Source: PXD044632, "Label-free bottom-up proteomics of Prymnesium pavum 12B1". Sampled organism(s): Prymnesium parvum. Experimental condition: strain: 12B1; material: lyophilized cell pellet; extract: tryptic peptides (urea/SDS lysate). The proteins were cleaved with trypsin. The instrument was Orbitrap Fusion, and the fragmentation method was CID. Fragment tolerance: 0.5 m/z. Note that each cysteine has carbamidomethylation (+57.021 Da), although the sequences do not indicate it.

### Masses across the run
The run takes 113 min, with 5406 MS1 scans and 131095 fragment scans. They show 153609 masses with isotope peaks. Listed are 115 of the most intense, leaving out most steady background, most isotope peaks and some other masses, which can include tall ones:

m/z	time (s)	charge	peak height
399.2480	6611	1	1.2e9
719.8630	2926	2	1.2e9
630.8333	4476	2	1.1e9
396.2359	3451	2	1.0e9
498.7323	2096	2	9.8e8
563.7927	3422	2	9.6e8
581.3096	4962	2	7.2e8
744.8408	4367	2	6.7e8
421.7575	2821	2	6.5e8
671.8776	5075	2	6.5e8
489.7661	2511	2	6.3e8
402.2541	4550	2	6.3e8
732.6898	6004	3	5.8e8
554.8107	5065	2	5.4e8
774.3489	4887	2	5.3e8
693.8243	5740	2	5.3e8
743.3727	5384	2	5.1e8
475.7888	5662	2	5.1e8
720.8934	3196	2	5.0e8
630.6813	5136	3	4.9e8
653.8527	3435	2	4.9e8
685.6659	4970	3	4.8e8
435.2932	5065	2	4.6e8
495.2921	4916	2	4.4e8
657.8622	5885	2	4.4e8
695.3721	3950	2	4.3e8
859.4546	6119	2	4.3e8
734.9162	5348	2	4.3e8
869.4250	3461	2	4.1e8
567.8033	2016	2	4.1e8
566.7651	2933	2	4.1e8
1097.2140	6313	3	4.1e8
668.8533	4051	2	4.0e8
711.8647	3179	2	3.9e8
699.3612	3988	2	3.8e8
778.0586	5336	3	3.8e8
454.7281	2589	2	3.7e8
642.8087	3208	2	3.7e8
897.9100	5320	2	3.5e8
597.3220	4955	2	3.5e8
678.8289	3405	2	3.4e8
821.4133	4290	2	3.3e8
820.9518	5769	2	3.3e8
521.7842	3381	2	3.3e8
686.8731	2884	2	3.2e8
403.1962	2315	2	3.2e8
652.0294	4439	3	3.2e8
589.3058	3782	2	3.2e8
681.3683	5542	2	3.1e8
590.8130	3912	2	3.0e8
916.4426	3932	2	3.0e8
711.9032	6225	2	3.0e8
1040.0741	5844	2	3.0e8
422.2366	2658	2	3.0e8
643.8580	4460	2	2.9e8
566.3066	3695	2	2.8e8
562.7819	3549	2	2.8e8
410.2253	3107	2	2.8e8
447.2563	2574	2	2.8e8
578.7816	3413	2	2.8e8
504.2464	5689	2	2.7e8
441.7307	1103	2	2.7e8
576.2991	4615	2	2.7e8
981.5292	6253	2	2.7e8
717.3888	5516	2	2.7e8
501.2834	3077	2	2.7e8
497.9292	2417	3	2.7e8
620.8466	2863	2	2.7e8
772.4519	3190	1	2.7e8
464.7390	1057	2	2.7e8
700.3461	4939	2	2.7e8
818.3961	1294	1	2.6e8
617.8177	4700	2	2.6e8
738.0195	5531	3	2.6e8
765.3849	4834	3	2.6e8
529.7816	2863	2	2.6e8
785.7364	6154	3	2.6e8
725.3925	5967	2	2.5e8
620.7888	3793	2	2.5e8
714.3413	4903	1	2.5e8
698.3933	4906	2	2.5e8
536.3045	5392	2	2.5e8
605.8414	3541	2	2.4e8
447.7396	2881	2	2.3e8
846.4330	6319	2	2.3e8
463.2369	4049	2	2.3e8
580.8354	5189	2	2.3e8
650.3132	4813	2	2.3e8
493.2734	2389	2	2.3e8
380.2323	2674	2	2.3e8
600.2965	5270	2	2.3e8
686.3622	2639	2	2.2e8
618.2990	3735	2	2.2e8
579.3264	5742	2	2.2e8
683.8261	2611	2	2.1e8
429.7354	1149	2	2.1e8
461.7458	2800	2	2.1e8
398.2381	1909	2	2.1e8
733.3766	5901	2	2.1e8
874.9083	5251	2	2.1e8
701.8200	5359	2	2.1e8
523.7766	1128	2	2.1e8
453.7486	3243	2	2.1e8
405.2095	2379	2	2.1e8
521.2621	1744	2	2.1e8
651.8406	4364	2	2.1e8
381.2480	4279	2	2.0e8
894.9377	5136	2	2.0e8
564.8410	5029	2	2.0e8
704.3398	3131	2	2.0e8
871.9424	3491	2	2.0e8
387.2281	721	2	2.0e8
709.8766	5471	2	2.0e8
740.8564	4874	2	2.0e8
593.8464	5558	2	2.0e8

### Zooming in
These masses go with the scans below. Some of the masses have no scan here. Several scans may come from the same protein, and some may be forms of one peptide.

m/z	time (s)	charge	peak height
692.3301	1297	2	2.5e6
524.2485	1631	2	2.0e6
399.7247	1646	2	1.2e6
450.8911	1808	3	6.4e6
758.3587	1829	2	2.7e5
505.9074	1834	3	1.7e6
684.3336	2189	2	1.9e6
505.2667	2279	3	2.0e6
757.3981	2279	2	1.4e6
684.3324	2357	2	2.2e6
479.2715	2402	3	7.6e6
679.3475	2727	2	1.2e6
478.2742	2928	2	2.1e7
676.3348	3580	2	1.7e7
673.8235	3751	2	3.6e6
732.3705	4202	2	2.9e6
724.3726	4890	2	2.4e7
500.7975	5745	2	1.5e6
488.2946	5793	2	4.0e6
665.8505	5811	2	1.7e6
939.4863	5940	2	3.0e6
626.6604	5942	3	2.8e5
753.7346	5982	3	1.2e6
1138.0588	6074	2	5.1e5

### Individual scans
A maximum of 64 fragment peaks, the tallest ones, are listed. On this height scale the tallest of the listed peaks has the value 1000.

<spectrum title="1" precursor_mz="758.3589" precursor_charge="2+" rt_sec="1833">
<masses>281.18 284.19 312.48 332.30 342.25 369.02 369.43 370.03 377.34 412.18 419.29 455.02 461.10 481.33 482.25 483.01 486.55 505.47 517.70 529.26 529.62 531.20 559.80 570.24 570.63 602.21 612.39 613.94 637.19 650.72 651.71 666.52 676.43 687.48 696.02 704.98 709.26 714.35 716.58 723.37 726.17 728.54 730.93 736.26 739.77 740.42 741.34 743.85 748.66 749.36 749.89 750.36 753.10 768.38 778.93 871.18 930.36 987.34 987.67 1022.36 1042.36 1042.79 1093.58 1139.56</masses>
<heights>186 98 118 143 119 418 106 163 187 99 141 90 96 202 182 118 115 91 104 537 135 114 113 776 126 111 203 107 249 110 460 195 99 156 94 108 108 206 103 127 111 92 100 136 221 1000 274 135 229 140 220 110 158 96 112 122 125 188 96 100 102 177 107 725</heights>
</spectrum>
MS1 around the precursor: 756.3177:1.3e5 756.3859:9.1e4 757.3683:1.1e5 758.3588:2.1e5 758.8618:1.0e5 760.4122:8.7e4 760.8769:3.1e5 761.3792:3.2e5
Assignment: VNYPSSDSHPASVR
Probability correct: 99%
Protein: phenylalanine--tRNA ligase (AB1Y20_021798, A0AB34JN91)
Ions assigned: y(11)^2 = 570.24, y(11) = 1139.56, y(5) = 529.26, y(12)^2 = 651.71, y(6) = 666.52, b(9) = 987.34, b(3) or y(7)^2 = 377.34, parent-H2O^2 = 749.36, y(10) = 1042.36

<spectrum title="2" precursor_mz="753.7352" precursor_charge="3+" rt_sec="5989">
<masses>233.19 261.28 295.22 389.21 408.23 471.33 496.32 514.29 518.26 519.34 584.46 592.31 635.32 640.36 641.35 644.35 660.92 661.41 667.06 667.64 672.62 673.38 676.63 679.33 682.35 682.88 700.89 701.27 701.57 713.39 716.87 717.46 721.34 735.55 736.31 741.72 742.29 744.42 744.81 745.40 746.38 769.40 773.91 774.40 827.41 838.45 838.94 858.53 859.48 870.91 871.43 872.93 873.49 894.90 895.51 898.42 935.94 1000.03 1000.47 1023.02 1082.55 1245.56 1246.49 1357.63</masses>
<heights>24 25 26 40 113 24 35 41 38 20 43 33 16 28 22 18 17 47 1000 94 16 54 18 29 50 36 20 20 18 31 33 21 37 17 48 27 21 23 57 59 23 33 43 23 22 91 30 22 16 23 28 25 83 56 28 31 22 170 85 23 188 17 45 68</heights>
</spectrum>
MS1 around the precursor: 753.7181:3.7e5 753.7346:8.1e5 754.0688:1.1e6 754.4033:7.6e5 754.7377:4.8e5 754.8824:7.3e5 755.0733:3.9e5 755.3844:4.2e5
Assignment: FLPIIENSPVYPVVSDAKDR
Probability correct: 90%
Protein: phenylalanine--tRNA ligase (AB1Y20_021798, A0AB34JN91)
Ions assigned: y(18)^3 = 667.06, a(10) = 1082.55, y(18)^2 = 1000.03, y(15)^2 = 838.45, y(16)^2 = 894.90, b(5) = 584.46, y(14)^2 = 773.91, y(13)^2 = 716.87, b(6) = 713.39, y(8)-H2O = 871.43, b(2) = 261.28, a(2) = 233.19, b(7) = 827.41

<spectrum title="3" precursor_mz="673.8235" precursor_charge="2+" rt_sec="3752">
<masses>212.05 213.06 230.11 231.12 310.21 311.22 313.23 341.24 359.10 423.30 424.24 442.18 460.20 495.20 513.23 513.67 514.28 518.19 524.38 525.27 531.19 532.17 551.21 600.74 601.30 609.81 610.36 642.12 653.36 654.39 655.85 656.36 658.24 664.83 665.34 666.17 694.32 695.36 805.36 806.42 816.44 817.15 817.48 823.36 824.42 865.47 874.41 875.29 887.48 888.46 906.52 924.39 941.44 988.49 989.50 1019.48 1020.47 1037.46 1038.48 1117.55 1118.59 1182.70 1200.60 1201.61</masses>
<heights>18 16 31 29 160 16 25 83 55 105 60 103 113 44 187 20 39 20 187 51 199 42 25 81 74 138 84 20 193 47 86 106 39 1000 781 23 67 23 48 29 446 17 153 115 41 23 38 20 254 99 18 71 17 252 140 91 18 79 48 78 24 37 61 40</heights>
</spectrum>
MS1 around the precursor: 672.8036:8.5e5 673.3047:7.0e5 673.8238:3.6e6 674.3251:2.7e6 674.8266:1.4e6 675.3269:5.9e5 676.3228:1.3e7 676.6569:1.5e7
Assignment: GATETAYETIYK
Probability correct: 99%
Protein: phenylalanine--tRNA ligase (AB1Y20_021798, A0AB34JN91)
Ions assigned: parent-H2O^2 = 664.83, y(6) = 816.44, y(7) = 887.48, y(8) = 988.49, b(6) = 531.19, y(5) = 653.36, y(4) = 524.38, b(6)-H2O = 513.23, y(2) = 310.21, y(8) iso1 = 989.50, y(10)^2 = 609.81, b(8) = 823.36, b(5) = 460.20, y(3) = 423.30, b(5)-H2O = 442.18, y(7) iso1 = 888.46, b(10)-H2O = 1019.48, b(4)-H2O = 341.24, b(10) = 1037.46, y(9) = 1117.55, b(9) = 924.39, b(7) = 694.32, b(4) = 359.10, y(4) iso1 = 525.27, b(10) iso1 = 1038.48, b(8)-H2O = 805.36, y(5) iso1 = 654.39, b(6) iso1 = 532.17, b(8) iso1 = 824.42, b(3) = 230.11, b(8)-H2O iso1 = 806.42, y(9) iso1 = 1118.59, b(7) iso1 = 695.36, b(3)-H2O = 212.05

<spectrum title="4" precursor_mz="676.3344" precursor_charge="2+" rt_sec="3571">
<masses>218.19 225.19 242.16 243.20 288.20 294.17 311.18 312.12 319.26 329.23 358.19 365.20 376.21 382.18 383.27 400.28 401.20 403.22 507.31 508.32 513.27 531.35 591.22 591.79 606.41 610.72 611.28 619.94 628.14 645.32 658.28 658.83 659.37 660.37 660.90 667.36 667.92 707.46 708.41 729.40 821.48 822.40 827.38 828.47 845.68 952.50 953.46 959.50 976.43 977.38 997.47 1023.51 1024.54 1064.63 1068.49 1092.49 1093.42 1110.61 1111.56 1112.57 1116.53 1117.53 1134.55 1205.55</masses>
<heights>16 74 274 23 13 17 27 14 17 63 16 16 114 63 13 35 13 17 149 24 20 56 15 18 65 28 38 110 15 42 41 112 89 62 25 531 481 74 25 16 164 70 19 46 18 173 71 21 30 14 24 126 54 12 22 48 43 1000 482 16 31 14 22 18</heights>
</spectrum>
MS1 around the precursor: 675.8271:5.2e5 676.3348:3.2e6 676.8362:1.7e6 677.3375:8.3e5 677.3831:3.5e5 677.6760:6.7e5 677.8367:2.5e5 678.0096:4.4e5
Assignment: IQSAMNTVMGTAK
Probability correct: 99%
Protein: 50S ribosomal protein L11, chloroplastic (AB1Y20_006159, A0AB34J561)
Ions assigned: y(11) = 1110.61, parent-H2O^2 = 667.36, y(11) iso1 = 1111.56, b(2) = 242.16, y(9) = 952.50, y(8) = 821.48, y(5) = 507.31, y(10) = 1023.51, y(4) = 376.21, y(12)^2 = 619.94, b(2)-NH3 = 225.19, y(7) = 707.46, y(9) iso1 = 953.46, y(8) iso1 = 822.40, y(6) = 606.41, b(4)-H2O = 382.18, b(3) = 329.23, b(5) = 531.35, y(10) iso1 = 1024.54, y(11)-H2O = 1092.49, b(8)-NH3 = 828.47, b(6) = 645.32, b(4) = 400.28, b(11)-H2O = 1116.53, b(9) = 976.43, b(3)-H2O = 311.18, y(7) iso1 = 708.41, y(5) iso1 = 508.32, b(11) = 1134.55, b(9)-NH3 = 959.50, b(5)-H2O = 513.27, y(3) = 319.26, y(2) = 218.19, b(9) iso1 = 977.38

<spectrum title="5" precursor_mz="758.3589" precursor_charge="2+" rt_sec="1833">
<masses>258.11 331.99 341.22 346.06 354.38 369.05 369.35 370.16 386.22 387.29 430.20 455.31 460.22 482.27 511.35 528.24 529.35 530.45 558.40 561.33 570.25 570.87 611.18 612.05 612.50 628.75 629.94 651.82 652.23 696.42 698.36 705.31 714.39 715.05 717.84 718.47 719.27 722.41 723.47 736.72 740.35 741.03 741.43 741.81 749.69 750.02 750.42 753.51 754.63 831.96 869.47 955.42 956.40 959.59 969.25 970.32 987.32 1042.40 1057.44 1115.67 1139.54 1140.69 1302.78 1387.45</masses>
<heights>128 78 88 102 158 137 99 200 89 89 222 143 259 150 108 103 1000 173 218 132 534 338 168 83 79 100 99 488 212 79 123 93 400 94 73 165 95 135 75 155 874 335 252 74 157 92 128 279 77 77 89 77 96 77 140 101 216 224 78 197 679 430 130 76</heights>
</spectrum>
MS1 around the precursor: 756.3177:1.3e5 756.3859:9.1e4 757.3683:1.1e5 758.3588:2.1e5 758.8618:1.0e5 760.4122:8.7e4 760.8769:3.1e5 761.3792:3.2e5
Same precursor as scan 1 and at about the same time. The peaks in common include scan 1's b(9), y(5), y(10), y(11), y(11)^2 and y(12)^2.
Assignment: VNYPSSDSHPASVR
Probability correct: 90%
Protein: phenylalanine--tRNA ligase (AB1Y20_021798, A0AB34JN91)
Ions assigned: y(5) = 529.35, y(11) = 1139.54, y(11)^2 = 570.25, y(12)^2 = 651.82, y(11) iso1 = 1140.69, y(7) = 753.51, y(10) = 1042.40, b(9) = 987.32, y(5) iso1 = 530.45, parent-H2O^2 = 749.69, b(5) = 561.33, y(12) = 1302.78, y(5)-H2O = 511.35, y(9) = 955.42, y(7) iso1 = 754.63, a(9) = 959.59

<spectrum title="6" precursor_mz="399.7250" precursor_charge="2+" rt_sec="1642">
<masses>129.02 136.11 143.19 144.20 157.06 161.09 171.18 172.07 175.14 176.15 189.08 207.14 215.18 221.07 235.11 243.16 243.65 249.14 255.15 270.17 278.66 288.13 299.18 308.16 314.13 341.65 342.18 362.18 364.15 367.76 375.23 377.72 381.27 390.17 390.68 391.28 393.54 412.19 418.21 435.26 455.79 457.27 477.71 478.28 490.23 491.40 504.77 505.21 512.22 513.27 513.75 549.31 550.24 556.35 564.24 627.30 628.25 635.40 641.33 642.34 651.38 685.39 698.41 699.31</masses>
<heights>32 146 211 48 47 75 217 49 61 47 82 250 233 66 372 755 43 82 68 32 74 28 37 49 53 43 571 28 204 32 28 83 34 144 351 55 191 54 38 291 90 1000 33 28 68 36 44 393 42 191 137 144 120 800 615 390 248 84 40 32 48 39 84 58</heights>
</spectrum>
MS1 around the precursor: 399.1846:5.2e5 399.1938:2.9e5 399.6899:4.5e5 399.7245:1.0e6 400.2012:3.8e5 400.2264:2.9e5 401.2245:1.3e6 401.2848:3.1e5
Assignment: IEVPANR
Probability correct: 35%
Protein: phenylalanine--tRNA ligase (AB1Y20_021798, A0AB34JN91), if the peptide is right
Ions assigned: y(4) = 457.27, y(5) = 556.35, b(2) = 243.16, b(3) = 342.18, parent-H2O^2 = 390.68, a(2) = 215.18, y(1) = 175.14, a(3) = 314.13, y(6) = 685.39

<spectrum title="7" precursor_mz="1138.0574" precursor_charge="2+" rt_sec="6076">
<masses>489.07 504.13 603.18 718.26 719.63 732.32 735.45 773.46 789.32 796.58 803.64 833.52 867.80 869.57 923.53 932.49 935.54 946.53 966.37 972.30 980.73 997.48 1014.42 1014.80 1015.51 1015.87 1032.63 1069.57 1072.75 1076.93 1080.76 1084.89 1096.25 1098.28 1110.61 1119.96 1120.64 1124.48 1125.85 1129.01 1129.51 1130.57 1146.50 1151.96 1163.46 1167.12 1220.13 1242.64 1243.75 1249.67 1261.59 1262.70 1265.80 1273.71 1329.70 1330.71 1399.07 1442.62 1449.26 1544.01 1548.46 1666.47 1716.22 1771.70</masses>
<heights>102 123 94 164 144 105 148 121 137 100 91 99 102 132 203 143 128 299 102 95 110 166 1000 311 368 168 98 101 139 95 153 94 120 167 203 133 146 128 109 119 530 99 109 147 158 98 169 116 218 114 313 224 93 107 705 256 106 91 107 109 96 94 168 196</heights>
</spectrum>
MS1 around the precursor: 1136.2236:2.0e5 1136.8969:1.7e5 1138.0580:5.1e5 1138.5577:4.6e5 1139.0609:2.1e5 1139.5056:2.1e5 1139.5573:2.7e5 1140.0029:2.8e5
Assignment: LFEVQDTISLDPQADVGASNR
Probability correct: 99%
Protein: phenylalanine--tRNA ligase (AB1Y20_021798, A0AB34JN91)
Ions assigned: y(10) = 1014.42, y(13) = 1329.70, y(11) = 1129.51, b(11) = 1261.59, b(8) = 946.53, y(13) iso1 = 1330.71, b(11) iso1 = 1262.70, b(16) = 1771.70, y(10)-NH3 = 997.48, y(7) = 718.26, y(8) = 789.32, y(5) = 504.13, parent-H2O^2 = 1129.01, y(12) = 1242.64, b(10) = 1146.50, b(6) = 732.32, b(4) = 489.07, b(7) = 833.52, y(11) iso1 = 1130.57, y(6) = 603.18, y(14) = 1442.62

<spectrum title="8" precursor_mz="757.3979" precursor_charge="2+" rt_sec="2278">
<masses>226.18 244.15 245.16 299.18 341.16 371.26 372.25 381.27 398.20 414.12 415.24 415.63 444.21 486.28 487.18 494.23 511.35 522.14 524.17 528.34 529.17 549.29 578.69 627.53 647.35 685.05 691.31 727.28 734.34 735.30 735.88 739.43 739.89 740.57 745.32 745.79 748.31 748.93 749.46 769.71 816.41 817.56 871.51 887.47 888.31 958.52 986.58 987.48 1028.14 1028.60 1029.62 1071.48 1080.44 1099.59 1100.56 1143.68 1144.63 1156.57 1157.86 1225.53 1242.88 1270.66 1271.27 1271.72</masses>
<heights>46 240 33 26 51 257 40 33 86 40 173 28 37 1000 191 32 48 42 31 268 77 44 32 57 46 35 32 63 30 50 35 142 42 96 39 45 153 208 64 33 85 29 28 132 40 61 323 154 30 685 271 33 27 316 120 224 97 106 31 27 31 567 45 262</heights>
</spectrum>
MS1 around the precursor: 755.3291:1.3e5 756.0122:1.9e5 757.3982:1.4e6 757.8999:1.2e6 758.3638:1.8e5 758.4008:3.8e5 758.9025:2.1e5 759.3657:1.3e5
Assignment: RVDDGTTAAVIGNPK
Probability correct: 99%
Protein: phenylalanine--tRNA ligase (AB1Y20_021798, A0AB34JN91)
Ions assigned: b(4) = 486.28, y(11) = 1028.60, b(13) = 1270.66, b(10) = 986.58, b(11) = 1099.59, y(11) iso1 = 1029.62, y(5) = 528.34, b(3) = 371.26, y(2) = 244.15, y(12) = 1143.68, b(4) iso1 = 487.18, y(4) = 415.24, b(10) iso1 = 987.48, parent-H2O^2 = 748.31, b(9) = 887.47, b(11) iso1 = 1100.56, b(12) = 1156.57, y(12) iso1 = 1144.63, y(4)-NH3 = 398.20, b(8) = 816.41, y(5) iso1 = 529.17, b(7)-H2O = 727.28, a(10) = 958.52, y(6) = 627.53, y(3)-NH3 = 341.16, y(5)-NH3 = 511.35, y(2)-H2O = 226.18, b(9) iso1 = 888.31, b(3) iso1 = 372.25, b(7) = 745.32, b(8) iso1 = 817.56

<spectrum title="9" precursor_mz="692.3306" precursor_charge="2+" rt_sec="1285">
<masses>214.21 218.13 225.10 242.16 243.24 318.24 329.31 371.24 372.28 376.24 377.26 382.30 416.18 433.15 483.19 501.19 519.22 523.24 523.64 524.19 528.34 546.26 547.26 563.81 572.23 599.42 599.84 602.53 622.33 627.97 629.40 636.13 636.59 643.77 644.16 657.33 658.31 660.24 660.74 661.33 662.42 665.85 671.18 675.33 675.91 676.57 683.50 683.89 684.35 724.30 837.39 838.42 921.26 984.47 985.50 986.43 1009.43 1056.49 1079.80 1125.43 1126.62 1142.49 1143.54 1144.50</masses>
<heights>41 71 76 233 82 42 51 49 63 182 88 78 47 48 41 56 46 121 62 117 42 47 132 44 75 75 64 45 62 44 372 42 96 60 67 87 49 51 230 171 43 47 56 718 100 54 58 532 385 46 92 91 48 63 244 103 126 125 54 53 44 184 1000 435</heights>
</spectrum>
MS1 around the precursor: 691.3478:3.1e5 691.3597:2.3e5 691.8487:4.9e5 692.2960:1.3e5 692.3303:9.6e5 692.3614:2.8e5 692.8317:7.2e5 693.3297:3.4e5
Against scan 4, this peptide measures about 31.99 Da heavier. The peaks in common include that scan's b(2), b(3), y(2) and y(4). Moved by the same mass: scan 4's y(9) to 984.47, y(11) to 1142.49.
Assignment: IQSAM[+15.9949]NTVM[+15.9949]GTAK
Probability correct: 99%
Protein: 50S ribosomal protein L11, chloroplastic (AB1Y20_006159, A0AB34J561)
Ions assigned: b(2) = 242.16, y(11) = 1142.49, y(4) = 376.24, b(6) = 661.33, b(5) = 547.26, y(5) = 523.24, y(8) = 837.39, b(4)-H2O = 382.30, b(2)-NH3 = 225.10, y(2) = 218.13, a(4) = 372.28, y(9) = 984.47, y(6) = 622.33, parent-H2O^2 = 683.50, y(11)-NH3 = 1125.43, b(3) = 329.31, a(5) = 519.22, y(11)-NH3 iso1 = 1126.62, b(6) iso1 = 662.42, y(10)^2 = 528.34, a(2) = 214.21

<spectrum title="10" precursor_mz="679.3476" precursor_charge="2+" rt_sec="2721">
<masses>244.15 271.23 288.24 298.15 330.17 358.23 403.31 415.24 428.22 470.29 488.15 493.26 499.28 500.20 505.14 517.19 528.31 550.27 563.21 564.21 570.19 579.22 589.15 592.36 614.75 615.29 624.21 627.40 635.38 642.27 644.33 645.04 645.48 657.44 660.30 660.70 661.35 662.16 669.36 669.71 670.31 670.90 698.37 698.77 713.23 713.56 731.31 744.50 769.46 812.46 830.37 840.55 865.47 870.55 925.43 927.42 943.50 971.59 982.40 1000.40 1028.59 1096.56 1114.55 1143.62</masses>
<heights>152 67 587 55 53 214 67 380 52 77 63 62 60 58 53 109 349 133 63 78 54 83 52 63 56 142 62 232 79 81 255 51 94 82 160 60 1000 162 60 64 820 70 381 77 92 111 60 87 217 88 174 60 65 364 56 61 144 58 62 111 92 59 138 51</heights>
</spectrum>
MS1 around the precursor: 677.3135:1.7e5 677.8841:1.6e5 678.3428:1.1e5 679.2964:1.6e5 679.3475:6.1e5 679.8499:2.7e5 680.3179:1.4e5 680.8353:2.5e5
Relative to scan 8, this peptide measures about 156.10 Da lighter. Shared peaks include scan 8's y(2), y(4), y(5), y(6), y(11) and y(12). Moved by the same mass: that scan's b(4) to 330.17 (b(3) here), b(7) to 589.15 (b(6) here), b(8) to 660.30 (b(7) here), b(9) to 731.31 (b(8) here), b(10) to 830.37 (b(9) here).
Assignment: VDDGTTAAVIGNPK
Probability correct: 99%
Protein: phenylalanine--tRNA ligase (AB1Y20_021798, A0AB34JN91)
Ions assigned: parent-H2O^2 = 670.31, y(7) = 698.37, y(4) = 415.24, y(9) = 870.55, y(5) = 528.31, y(6) = 627.40, y(8) = 769.46, y(3) = 358.23, b(9) = 830.37, b(7) = 660.30, y(2) = 244.15, b(10) = 943.50, b(12) = 1114.55, b(11) = 1000.40, b(8)-H2O = 713.23, y(11) = 1028.59, b(9)-H2O = 812.46, b(7)-H2O = 642.27, b(5)-H2O = 470.29, b(5) = 488.15, b(11)-H2O = 982.40, b(8) = 731.31, b(12)-H2O = 1096.56, y(10) = 971.59, b(10)-H2O = 925.43, b(3) = 330.17, b(6) = 589.15, y(12) = 1143.62

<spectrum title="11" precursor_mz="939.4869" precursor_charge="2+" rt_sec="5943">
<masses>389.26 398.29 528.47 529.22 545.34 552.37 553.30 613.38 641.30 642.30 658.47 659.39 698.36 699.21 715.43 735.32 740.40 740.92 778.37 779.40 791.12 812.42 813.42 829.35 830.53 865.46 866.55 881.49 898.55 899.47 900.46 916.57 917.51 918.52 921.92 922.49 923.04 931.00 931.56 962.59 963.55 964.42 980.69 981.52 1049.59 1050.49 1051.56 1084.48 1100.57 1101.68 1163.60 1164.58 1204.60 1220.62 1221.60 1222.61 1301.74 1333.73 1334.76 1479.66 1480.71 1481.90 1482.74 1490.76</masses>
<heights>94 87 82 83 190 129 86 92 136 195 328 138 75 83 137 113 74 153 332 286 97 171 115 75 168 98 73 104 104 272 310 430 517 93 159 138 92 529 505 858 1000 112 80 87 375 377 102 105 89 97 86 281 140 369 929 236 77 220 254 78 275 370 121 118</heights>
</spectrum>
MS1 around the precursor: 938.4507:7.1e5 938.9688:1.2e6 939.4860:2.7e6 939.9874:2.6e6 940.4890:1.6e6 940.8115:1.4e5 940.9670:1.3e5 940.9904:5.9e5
Assignment: ALNVFLGNSPSPEYTLR
Probability correct: 99%
Protein: phenylalanine--tRNA ligase (AB1Y20_021798, A0AB34JN91)
Ions assigned: y(8) = 962.59, b(9) = 916.57, y(9) = 1049.59, y(11) = 1220.62, y(6) = 778.37, b(6) = 658.47, y(13) = 1480.71, b(9)-NH3 = 899.47, y(12) = 1333.73, b(5) = 545.34, b(8)-NH3 = 812.42, y(13)^2 = 740.92, b(6) iso1 = 659.39, b(7) = 715.43, y(4) = 552.37, b(8)-NH3 iso1 = 813.42, b(9)-H2O = 898.55, y(7) = 865.46, y(3) = 389.26, b(11) = 1100.57, b(4) = 398.29, y(10) = 1163.60, b(5)-NH3 = 528.47, b(7)-NH3 = 698.36, b(8) = 829.35

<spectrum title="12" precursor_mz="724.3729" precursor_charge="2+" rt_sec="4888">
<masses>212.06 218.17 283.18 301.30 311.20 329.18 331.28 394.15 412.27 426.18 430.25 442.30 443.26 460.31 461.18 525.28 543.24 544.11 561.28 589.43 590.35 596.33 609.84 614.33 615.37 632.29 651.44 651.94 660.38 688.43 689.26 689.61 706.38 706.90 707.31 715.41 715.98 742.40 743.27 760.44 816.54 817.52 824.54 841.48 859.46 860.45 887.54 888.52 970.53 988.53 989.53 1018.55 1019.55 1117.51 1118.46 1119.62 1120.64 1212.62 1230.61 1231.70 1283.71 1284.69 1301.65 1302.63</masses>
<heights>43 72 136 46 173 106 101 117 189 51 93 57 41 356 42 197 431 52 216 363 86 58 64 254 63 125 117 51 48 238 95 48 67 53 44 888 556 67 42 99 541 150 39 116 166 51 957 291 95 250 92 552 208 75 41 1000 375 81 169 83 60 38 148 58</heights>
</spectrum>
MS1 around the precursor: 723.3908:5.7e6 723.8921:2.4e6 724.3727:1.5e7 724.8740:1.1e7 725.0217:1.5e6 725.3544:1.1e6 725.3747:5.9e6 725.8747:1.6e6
Assignment: AGTVTMAQVEEIAK
Probability correct: 99%
Protein: 50S ribosomal protein L11, chloroplastic (AB1Y20_006159, A0AB34J561)
Ions assigned: y(10) = 1119.62, y(8) = 887.54, parent-H2O^2 = 715.41, y(9) = 1018.55, y(7) = 816.54, b(6)-H2O = 543.24, y(10) iso1 = 1120.64, y(5) = 589.43, y(4) = 460.31, y(8) iso1 = 888.52, b(7)-H2O = 614.33, b(10) = 988.53, y(6) = 688.43, b(6) = 561.28, y(9) iso1 = 1019.55, b(5)-H2O = 412.27, b(4)-H2O = 311.20, b(12) = 1230.61, b(9) = 859.46, y(7) iso1 = 817.52, b(13) = 1301.65, b(7) = 632.29, b(9)-H2O = 841.48, b(4) = 329.18, y(3) = 331.28, b(8) = 760.44, b(10)-H2O = 970.53, y(6) iso1 = 689.26, b(5) = 430.25, b(10) iso1 = 989.53, y(5) iso1 = 590.35, b(12) iso1 = 1231.70, b(12)-H2O = 1212.62, b(11) = 1117.51, y(2) = 218.17, b(8)-H2O = 742.40, y(11)^2 = 609.84, b(7)-H2O iso1 = 615.37, b(13)-H2O = 1283.71, y(4)-H2O = 442.30, b(6)-H2O iso1 = 544.11, b(9) iso1 = 860.45, y(12)^2 = 660.38, a(4) = 301.30, b(3)-H2O = 212.06, y(4) iso1 = 461.18, b(11) iso1 = 1118.46

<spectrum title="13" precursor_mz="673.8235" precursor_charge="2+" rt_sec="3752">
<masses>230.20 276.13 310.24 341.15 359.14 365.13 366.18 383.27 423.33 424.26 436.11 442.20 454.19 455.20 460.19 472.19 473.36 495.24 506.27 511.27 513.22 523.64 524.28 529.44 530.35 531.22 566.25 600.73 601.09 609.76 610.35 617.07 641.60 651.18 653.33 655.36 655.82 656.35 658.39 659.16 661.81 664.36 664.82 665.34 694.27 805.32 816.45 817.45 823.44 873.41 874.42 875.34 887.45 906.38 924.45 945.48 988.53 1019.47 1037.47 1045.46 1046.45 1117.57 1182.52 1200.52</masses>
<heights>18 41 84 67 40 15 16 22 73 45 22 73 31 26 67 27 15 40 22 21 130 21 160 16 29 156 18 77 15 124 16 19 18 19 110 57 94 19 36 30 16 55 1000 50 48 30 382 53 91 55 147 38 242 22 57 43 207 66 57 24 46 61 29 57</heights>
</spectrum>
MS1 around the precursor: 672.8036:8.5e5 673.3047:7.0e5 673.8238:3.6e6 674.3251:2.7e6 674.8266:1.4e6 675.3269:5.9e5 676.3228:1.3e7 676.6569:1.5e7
The same precursor as scan 3 and at about the same time. Recurring here: that scan's y(3), y(4), y(5), y(6), y(7), y(8), y(9) and y(10)^2.
Assignment: GATETAYETIYK
Probability correct: 99%
Protein: phenylalanine--tRNA ligase (AB1Y20_021798, A0AB34JN91)
Ions assigned: parent-H2O^2 = 664.82, y(6) = 816.45, y(7) = 887.45, y(8) = 988.53, y(4) = 524.28, b(6) = 531.22, b(6)-H2O = 513.22, y(10)^2 = 609.76, y(5) = 653.33, b(8) = 823.44, y(2) = 310.24, y(3) = 423.33, b(5)-H2O = 442.20, b(4)-H2O = 341.15, b(5) = 460.19, b(10)-H2O = 1019.47, y(9) = 1117.57, b(10) = 1037.47, b(11) = 1200.52, b(9) = 924.45, y(6) iso1 = 817.45, b(7) = 694.27, b(4) = 359.14, b(8)-H2O = 805.32, b(11)-H2O = 1182.52, b(9)-H2O = 906.38, y(4)-H2O = 506.27

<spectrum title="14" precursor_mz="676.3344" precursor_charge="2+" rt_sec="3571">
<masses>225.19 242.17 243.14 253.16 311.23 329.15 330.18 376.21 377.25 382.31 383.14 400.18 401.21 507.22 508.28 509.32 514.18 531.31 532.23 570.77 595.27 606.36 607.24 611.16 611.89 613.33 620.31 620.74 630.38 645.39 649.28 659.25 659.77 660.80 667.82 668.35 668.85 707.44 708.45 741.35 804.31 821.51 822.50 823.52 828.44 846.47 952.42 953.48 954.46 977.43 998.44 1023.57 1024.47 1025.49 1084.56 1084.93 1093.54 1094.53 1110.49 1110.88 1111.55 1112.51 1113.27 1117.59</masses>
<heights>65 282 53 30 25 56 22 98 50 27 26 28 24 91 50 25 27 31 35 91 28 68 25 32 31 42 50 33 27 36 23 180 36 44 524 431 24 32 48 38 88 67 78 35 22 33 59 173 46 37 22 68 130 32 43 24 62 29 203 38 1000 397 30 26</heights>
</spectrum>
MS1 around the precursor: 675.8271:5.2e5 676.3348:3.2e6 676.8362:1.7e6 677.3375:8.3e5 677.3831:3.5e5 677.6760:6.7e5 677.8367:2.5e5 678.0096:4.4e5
Same precursor as scan 4 and at about the same time. Recurring here: that scan's y(4), y(5), y(6), y(7), y(8), y(9), y(10) and y(11).
Assignment: IQSAMNTVMGTAK
Probability correct: 99%
Protein: 50S ribosomal protein L11, chloroplastic (AB1Y20_006159, A0AB34J561)
Ions assigned: parent-H2O^2 = 667.82, b(2) = 242.17, y(11) = 1110.49, y(4) = 376.21, y(5) = 507.22, y(8)-NH3 = 804.31, y(6) = 606.36, y(10) = 1023.57, y(8) = 821.51, b(2)-NH3 = 225.19, y(11)-NH3 = 1093.54, y(9) = 952.42, b(3) = 329.15, b(6) = 645.39, y(7) = 707.44, b(5) = 531.31, y(11)-NH3 iso1 = 1094.53, b(4) = 400.18, b(5)-NH3 = 514.18, b(11)-NH3 = 1117.59, b(3)-H2O = 311.23, y(6) iso1 = 607.24, b(8)-NH3 = 828.44

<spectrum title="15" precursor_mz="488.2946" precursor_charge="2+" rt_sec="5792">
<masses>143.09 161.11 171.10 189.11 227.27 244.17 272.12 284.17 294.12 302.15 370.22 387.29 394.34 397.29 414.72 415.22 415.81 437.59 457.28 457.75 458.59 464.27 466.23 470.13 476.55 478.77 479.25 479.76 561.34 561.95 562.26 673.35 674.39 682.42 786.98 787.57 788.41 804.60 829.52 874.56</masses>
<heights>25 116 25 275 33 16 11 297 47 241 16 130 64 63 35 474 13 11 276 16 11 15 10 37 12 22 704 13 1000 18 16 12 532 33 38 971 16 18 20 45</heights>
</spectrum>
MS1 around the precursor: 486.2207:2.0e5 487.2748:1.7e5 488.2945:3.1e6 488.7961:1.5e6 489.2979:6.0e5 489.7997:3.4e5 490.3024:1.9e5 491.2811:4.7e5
Assignment: TSLLPGLFK
Probability correct: 99%
Protein: phenylalanine--tRNA ligase (AB1Y20_021798, A0AB34JN91)
Ions assigned: y(5) = 561.34, y(7) = 787.57, parent-H2O^2 = 479.25, y(6) = 674.39, b(4) = 415.22, b(3)-H2O = 284.17, b(2) = 189.11, b(3) = 302.15, a(4) = 387.29, a(2) = 161.11, y(7)^2 = 394.34, b(4)-H2O = 397.29, y(2) = 294.12, y(8) = 874.56, b(7) = 682.42, b(2)-H2O = 171.10, b(8) = 829.52, y(7) iso1 = 788.41

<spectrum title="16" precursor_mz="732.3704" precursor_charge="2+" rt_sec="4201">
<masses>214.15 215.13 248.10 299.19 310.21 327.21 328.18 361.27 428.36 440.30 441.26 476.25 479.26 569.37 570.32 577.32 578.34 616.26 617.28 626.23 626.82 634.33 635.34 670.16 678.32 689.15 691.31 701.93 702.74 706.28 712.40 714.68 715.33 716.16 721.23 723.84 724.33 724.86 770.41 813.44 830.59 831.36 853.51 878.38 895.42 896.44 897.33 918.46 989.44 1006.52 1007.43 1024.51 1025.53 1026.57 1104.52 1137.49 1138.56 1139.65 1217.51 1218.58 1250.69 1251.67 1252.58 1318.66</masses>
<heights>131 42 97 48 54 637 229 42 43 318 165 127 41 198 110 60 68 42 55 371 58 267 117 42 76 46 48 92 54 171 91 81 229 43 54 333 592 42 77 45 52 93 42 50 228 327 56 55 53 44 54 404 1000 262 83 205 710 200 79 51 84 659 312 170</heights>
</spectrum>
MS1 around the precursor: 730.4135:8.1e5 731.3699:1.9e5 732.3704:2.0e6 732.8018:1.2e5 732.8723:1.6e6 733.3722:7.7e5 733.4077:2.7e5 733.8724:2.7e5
Assignment: NVLIECTGTDLTK
Probability correct: 99%
Protein: phenylalanine--tRNA ligase (AB1Y20_021798, A0AB34JN91)
Ions assigned: b(3) = 327.21, parent-NH3^2 = 724.33, y(9) = 1024.51, y(11)^2 = 626.23, parent-H2O^2 = 723.84, b(4) = 440.30, y(6) = 634.33, y(8) = 895.42, y(10) = 1137.49, b(5) = 569.37, b(2) = 214.15, y(4) = 476.25, y(6) iso1 = 635.34, y(2) = 248.10, b(6)-NH3 = 712.40, y(11) = 1250.69, y(5) = 577.32, y(6)-NH3 = 617.28, y(9)-NH3 = 1007.43, b(3)-NH3 = 310.21, y(8)-NH3 = 878.38, a(3) = 299.19, b(7)-NH3 = 813.44, y(9)-H2O = 1006.52, y(6)-H2O = 616.26, y(3) = 361.27

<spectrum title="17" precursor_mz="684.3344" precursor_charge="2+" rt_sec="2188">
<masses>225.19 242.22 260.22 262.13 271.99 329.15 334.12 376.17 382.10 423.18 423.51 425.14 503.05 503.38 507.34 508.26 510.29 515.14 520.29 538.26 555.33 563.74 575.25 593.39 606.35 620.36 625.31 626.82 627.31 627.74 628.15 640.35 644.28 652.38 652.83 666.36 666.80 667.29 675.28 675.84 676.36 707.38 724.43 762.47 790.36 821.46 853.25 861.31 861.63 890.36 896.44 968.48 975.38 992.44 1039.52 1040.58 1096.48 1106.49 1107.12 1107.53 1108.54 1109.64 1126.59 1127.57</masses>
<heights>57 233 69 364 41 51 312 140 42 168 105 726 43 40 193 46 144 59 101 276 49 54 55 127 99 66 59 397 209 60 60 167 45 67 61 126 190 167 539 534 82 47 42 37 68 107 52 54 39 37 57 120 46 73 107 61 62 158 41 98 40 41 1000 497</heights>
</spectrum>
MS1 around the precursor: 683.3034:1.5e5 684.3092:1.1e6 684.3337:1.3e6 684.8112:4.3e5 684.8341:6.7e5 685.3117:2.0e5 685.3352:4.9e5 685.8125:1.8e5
Relative to scan 9, the neutral mass is about 15.99 Da lighter. Shared peaks include scan 9's b(2), b(3) and y(4). Moved by the same mass, divided by the ion's charge: that scan's y(5) to 507.34, y(6) to 606.35, y(8) to 821.46, y(9) to 968.48, y(10)^2 to 520.29.
Assignment: IQSAM[+15.9949]NTVMGTAK
Probability correct: 99%
Protein: 50S ribosomal protein L11, chloroplastic (AB1Y20_006159, A0AB34J561)
Ions assigned: y(11) = 1126.59, parent-H2O^2 = 675.28, y(11) iso1 = 1127.57, b(2) = 242.22, y(5) = 507.34, y(4) = 376.17, y(9) = 968.48, y(10) = 1039.52, y(8) = 821.46, y(10)^2 = 520.29, y(6) = 606.35, b(9) = 992.44, y(10) iso1 = 1040.58, b(2)-NH3 = 225.19, b(8) = 861.31, b(3) = 329.15, y(7) = 707.38, b(9)-NH3 = 975.38, y(5) iso1 = 508.26, b(6)-NH3 = 644.28, b(7) = 762.47

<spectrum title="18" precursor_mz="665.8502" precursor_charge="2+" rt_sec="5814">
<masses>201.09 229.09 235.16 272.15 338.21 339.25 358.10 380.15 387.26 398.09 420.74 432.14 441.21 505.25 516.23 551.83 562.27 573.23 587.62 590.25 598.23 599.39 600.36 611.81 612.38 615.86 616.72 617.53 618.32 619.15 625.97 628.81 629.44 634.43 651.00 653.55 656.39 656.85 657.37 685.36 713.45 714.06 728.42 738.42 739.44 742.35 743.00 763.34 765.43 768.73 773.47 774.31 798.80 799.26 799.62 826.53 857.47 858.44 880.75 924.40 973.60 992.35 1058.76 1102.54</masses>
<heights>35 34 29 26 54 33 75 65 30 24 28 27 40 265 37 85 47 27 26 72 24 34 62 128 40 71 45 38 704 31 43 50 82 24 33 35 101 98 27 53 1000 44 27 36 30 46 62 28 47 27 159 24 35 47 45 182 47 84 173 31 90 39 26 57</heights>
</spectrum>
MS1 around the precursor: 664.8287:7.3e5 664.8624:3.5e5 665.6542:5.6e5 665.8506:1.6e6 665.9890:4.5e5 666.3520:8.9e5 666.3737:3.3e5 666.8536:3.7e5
Assignment: DIEFIPLAQER
Probability correct: 99%
Protein: phenylalanine--tRNA ligase (AB1Y20_021798, A0AB34JN91)
Ions assigned: y(6) = 713.45, b(5) = 618.32, b(4) = 505.25, y(7) = 826.53, parent-H2O^2 = 656.85, y(8) = 973.60, y(9)^2 = 551.83, b(3) = 358.10, b(5)-H2O = 600.36, y(9) = 1102.54, a(2) = 201.09, b(2) = 229.09, b(5) iso1 = 619.15, y(3) = 432.14

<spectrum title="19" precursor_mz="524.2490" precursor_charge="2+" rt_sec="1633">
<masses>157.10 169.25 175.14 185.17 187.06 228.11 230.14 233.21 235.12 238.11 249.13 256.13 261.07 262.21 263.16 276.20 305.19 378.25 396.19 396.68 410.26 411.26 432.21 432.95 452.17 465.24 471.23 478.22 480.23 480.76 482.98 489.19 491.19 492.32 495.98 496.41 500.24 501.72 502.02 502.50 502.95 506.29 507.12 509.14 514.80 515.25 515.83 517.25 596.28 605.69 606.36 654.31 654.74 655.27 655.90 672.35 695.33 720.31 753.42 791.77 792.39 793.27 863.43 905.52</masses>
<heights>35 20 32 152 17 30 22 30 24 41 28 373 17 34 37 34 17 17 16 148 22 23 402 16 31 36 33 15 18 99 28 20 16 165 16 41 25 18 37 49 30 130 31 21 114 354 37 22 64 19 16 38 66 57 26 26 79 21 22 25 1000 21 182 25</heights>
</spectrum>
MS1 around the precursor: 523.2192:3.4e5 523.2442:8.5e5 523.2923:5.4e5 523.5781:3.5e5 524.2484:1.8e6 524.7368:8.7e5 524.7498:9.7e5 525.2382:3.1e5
Assignment: SPAPVMCTGK
Probability correct: 99%
Protein: phenylalanine--tRNA ligase (AB1Y20_021798, A0AB34JN91)
Ions assigned: y(7) = 792.39, y(8)^2 = 432.21, b(3) = 256.13, parent-H2O^2 = 515.25, y(8) = 863.43, b(2) = 185.17, y(7)^2 = 396.68, y(9)^2 = 480.76, y(6) = 695.33, y(5) = 596.28, b(3)-H2O = 238.11, y(4) = 465.24, a(2) = 157.10, b(5) = 452.17, a(3) = 228.11, y(7) iso1 = 793.27, y(3) = 305.19

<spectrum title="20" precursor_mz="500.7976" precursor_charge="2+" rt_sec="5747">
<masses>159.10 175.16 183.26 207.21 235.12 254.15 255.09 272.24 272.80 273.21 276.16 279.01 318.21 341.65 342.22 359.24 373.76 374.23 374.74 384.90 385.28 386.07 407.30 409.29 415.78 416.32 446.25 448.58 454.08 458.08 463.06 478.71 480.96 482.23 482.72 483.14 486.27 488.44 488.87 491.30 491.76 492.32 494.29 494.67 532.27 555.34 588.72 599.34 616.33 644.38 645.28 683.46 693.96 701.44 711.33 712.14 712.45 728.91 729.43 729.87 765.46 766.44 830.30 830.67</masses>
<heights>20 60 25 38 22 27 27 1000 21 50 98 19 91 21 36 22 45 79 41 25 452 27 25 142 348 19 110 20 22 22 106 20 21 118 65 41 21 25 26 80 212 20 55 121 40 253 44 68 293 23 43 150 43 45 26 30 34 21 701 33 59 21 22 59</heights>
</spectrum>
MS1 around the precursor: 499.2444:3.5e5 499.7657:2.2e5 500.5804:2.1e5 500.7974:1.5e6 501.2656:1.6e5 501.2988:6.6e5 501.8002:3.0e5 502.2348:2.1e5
Assignment: GLFQGLLPR
Probability correct: 50%
Other contenders: GLFQGLIPR (50%)
I/L variants: identical fragment masses.
Protein: Mitochondrial carrier protein (AB1Y20_015195, A0AB34JX44)
Ions assigned for the leading candidate: y(2) = 272.24, b(7) = 729.43, y(3) = 385.28, y(7)^2 = 415.78, b(6) = 616.33, y(5) = 555.34, parent-H2O^2 = 491.76, y(6) = 683.46, b(4) = 446.25, b(3) = 318.21, b(6)-NH3 = 599.34, y(1) = 175.16, a(7) = 701.44, b(7)-NH3 = 712.45, y(2)-H2O = 254.15, b(5)-NH3 = 486.27

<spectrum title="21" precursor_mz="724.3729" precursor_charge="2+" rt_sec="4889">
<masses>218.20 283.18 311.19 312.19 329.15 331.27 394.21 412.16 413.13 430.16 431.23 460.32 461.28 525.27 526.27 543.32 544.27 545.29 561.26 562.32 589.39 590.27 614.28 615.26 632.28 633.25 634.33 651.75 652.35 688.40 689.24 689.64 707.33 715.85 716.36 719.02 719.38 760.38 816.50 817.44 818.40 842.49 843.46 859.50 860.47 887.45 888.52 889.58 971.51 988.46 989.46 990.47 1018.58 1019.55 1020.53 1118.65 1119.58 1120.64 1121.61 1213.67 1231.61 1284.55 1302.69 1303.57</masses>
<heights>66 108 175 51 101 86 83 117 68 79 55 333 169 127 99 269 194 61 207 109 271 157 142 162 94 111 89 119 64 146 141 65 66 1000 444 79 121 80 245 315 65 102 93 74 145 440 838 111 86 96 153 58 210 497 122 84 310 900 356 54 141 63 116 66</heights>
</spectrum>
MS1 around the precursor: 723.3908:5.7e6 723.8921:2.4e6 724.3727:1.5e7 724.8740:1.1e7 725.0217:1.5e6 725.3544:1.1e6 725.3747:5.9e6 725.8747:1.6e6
Same precursor as scan 12 and at about the same time. Shared peaks include that scan's y(3), y(4), y(5), y(6), y(7), y(8), y(9) and y(10).
Assignment: AGTVTMAQVEEIAK
Probability correct: 99%
Protein: 50S ribosomal protein L11, chloroplastic (AB1Y20_006159, A0AB34J561)
Ions assigned: parent-H2O^2 = 715.85, parent-NH3^2 = 716.36, y(8) = 887.45, y(4) = 460.32, y(10) = 1119.58, y(5) = 589.39, b(6)-H2O = 543.32, y(7) = 816.50, y(9) = 1018.58, b(6) = 561.26, b(4)-H2O = 311.19, y(6) = 688.40, b(7)-H2O = 614.28, b(5)-H2O = 412.16, y(12)-NH3 = 1302.69, b(9)-NH3 = 842.49, b(4) = 329.15, b(10) = 988.46, b(7) = 632.28, b(10)-NH3 = 971.51, y(3) = 331.27, b(8) = 760.38, b(5) = 430.16, b(9) = 859.50, y(12)-NH3 iso1 = 1303.57, y(2) = 218.20, b(13)-NH3 = 1284.55, b(12)-NH3 = 1213.67

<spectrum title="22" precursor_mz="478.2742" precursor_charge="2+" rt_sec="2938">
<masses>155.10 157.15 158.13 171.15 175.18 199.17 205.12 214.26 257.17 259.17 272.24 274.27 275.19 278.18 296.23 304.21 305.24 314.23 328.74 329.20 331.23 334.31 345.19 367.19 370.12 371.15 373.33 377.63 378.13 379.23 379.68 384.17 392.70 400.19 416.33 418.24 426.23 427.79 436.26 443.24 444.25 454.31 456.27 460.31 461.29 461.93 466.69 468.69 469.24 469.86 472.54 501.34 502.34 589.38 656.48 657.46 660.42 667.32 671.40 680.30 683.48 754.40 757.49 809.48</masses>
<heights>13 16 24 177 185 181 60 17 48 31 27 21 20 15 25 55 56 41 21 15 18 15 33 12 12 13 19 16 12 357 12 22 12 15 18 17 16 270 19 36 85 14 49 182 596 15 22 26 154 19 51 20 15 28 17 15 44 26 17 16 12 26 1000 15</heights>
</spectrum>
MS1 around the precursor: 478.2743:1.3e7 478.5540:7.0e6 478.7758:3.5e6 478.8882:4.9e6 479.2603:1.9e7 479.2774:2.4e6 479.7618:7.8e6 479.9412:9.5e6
Assignment: TPPASELLK
Probability correct: 99%
Protein: 50S ribosomal protein L11, chloroplastic (AB1Y20_006159, A0AB34J561)
Ions assigned: y(7) = 757.49, y(7)^2 = 379.23, y(8)^2 = 427.79, b(2) = 199.17, a(2) = 171.15, parent-H2O^2 = 469.24, y(6) = 660.42, y(5) = 589.38, b(3) = 296.23

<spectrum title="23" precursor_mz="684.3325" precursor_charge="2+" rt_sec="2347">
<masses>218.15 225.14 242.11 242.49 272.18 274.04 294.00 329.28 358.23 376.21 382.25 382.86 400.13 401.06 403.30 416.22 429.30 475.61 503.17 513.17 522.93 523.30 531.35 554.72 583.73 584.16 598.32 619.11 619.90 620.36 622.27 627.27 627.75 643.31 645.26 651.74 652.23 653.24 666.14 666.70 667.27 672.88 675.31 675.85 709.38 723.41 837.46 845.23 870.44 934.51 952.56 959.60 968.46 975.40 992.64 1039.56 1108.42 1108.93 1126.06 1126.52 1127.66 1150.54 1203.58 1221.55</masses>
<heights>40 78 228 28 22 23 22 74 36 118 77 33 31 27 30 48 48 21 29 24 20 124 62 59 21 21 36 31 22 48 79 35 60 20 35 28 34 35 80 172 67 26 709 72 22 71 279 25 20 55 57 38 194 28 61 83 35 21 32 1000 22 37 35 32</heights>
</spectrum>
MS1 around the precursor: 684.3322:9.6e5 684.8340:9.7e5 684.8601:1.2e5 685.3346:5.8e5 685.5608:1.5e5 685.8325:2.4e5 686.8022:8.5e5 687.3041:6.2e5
Same precursor as scan 17, but 3 min later. A modification may sit on another residue here, which would move the fragments between the two sites. Recurring here: that scan's b(2), b(3), b(9), y(4), y(9), y(10) and y(11).
Assignment: IQSAMNTVM[+15.9949]GTAK
Probability correct: 99%
Protein: 50S ribosomal protein L11, chloroplastic (AB1Y20_006159, A0AB34J561)
Ions assigned: y(11) = 1126.52, parent-H2O^2 = 675.31, y(8) = 837.46, b(2) = 242.11, y(9) = 968.46, y(5) = 523.30, y(4) = 376.21, y(10) = 1039.56, y(6) = 622.27, b(2)-NH3 = 225.14, b(4)-H2O = 382.25, b(3) = 329.28, y(7) = 723.41, b(5) = 531.35, b(9) = 992.64, y(2) = 218.15, b(11) = 1150.54, y(4)-H2O = 358.23, b(6) = 645.26, b(6)-H2O = 627.27, b(12)-H2O = 1203.58, b(12) = 1221.55, b(9)-NH3 = 975.40, y(11) iso1 = 1127.66

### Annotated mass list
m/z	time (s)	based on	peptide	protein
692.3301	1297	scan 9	IQSAM[+15.9949]NTVM[+15.9949]GTAK	50S ribosomal protein L11, chloroplastic (A0AB34J561)
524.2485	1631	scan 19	SPAPVMCTGK	phenylalanine--tRNA ligase (A0AB34JN91)
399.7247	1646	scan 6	IEVPANR (only a guess)	phenylalanine--tRNA ligase (A0AB34JN91), if the peptide is right
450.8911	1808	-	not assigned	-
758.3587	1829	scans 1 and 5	VNYPSSDSHPASVR	phenylalanine--tRNA ligase (A0AB34JN91)
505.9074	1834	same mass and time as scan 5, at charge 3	VNYPSSDSHPASVR	phenylalanine--tRNA ligase (A0AB34JN91)
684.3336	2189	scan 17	IQSAM[+15.9949]NTVMGTAK	50S ribosomal protein L11, chloroplastic (A0AB34J561)
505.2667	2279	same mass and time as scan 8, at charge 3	RVDDGTTAAVIGNPK	phenylalanine--tRNA ligase (A0AB34JN91)
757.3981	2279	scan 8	RVDDGTTAAVIGNPK	phenylalanine--tRNA ligase (A0AB34JN91)
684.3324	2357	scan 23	IQSAMNTVM[+15.9949]GTAK	50S ribosomal protein L11, chloroplastic (A0AB34J561)
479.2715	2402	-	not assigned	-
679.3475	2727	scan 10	VDDGTTAAVIGNPK	phenylalanine--tRNA ligase (A0AB34JN91)
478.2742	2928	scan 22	TPPASELLK	50S ribosomal protein L11, chloroplastic (A0AB34J561)
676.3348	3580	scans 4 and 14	IQSAMNTVMGTAK	50S ribosomal protein L11, chloroplastic (A0AB34J561)
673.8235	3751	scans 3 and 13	GATETAYETIYK	phenylalanine--tRNA ligase (A0AB34JN91)
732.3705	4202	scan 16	NVLIECTGTDLTK	phenylalanine--tRNA ligase (A0AB34JN91)
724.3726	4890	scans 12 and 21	AGTVTMAQVEEIAK	50S ribosomal protein L11, chloroplastic (A0AB34J561)
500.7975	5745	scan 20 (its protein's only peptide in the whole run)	GLFQGLLPR (I or L uncertain)	Mitochondrial carrier protein (A0AB34JX44) (rests on one peptide)
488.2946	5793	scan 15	TSLLPGLFK	phenylalanine--tRNA ligase (A0AB34JN91)
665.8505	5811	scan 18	DIEFIPLAQER	phenylalanine--tRNA ligase (A0AB34JN91)
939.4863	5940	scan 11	ALNVFLGNSPSPEYTLR	phenylalanine--tRNA ligase (A0AB34JN91)
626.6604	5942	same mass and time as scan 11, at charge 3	ALNVFLGNSPSPEYTLR	phenylalanine--tRNA ligase (A0AB34JN91)
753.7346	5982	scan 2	FLPIIENSPVYPVVSDAKDR	phenylalanine--tRNA ligase (A0AB34JN91)
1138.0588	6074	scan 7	LFEVQDTISLDPQADVGASNR	phenylalanine--tRNA ligase (A0AB34JN91)

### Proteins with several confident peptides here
- Scans 1, 2, 3, 5, 7, 8, 10, 11, 13, 15, 16, 18 and 19: 11 peptides of phenylalanine--tRNA ligase (AB1Y20_021798, A0AB34JN91). These scans cover residues 50-61, 80-96, 178-188, 209-228, 249-261, 288-301, 390-399, 439-453, 462-470 and 484-504 of its 598 residues. Scan 6 may belong here too.
- Scans 4, 9, 12, 14, 17, 21, 22 and 23: 3 peptides of 50S ribosomal protein L11, chloroplastic (AB1Y20_006159, A0AB34J561). These scans cover residues 124-132, 152-165 and 176-188 of its 197 residues.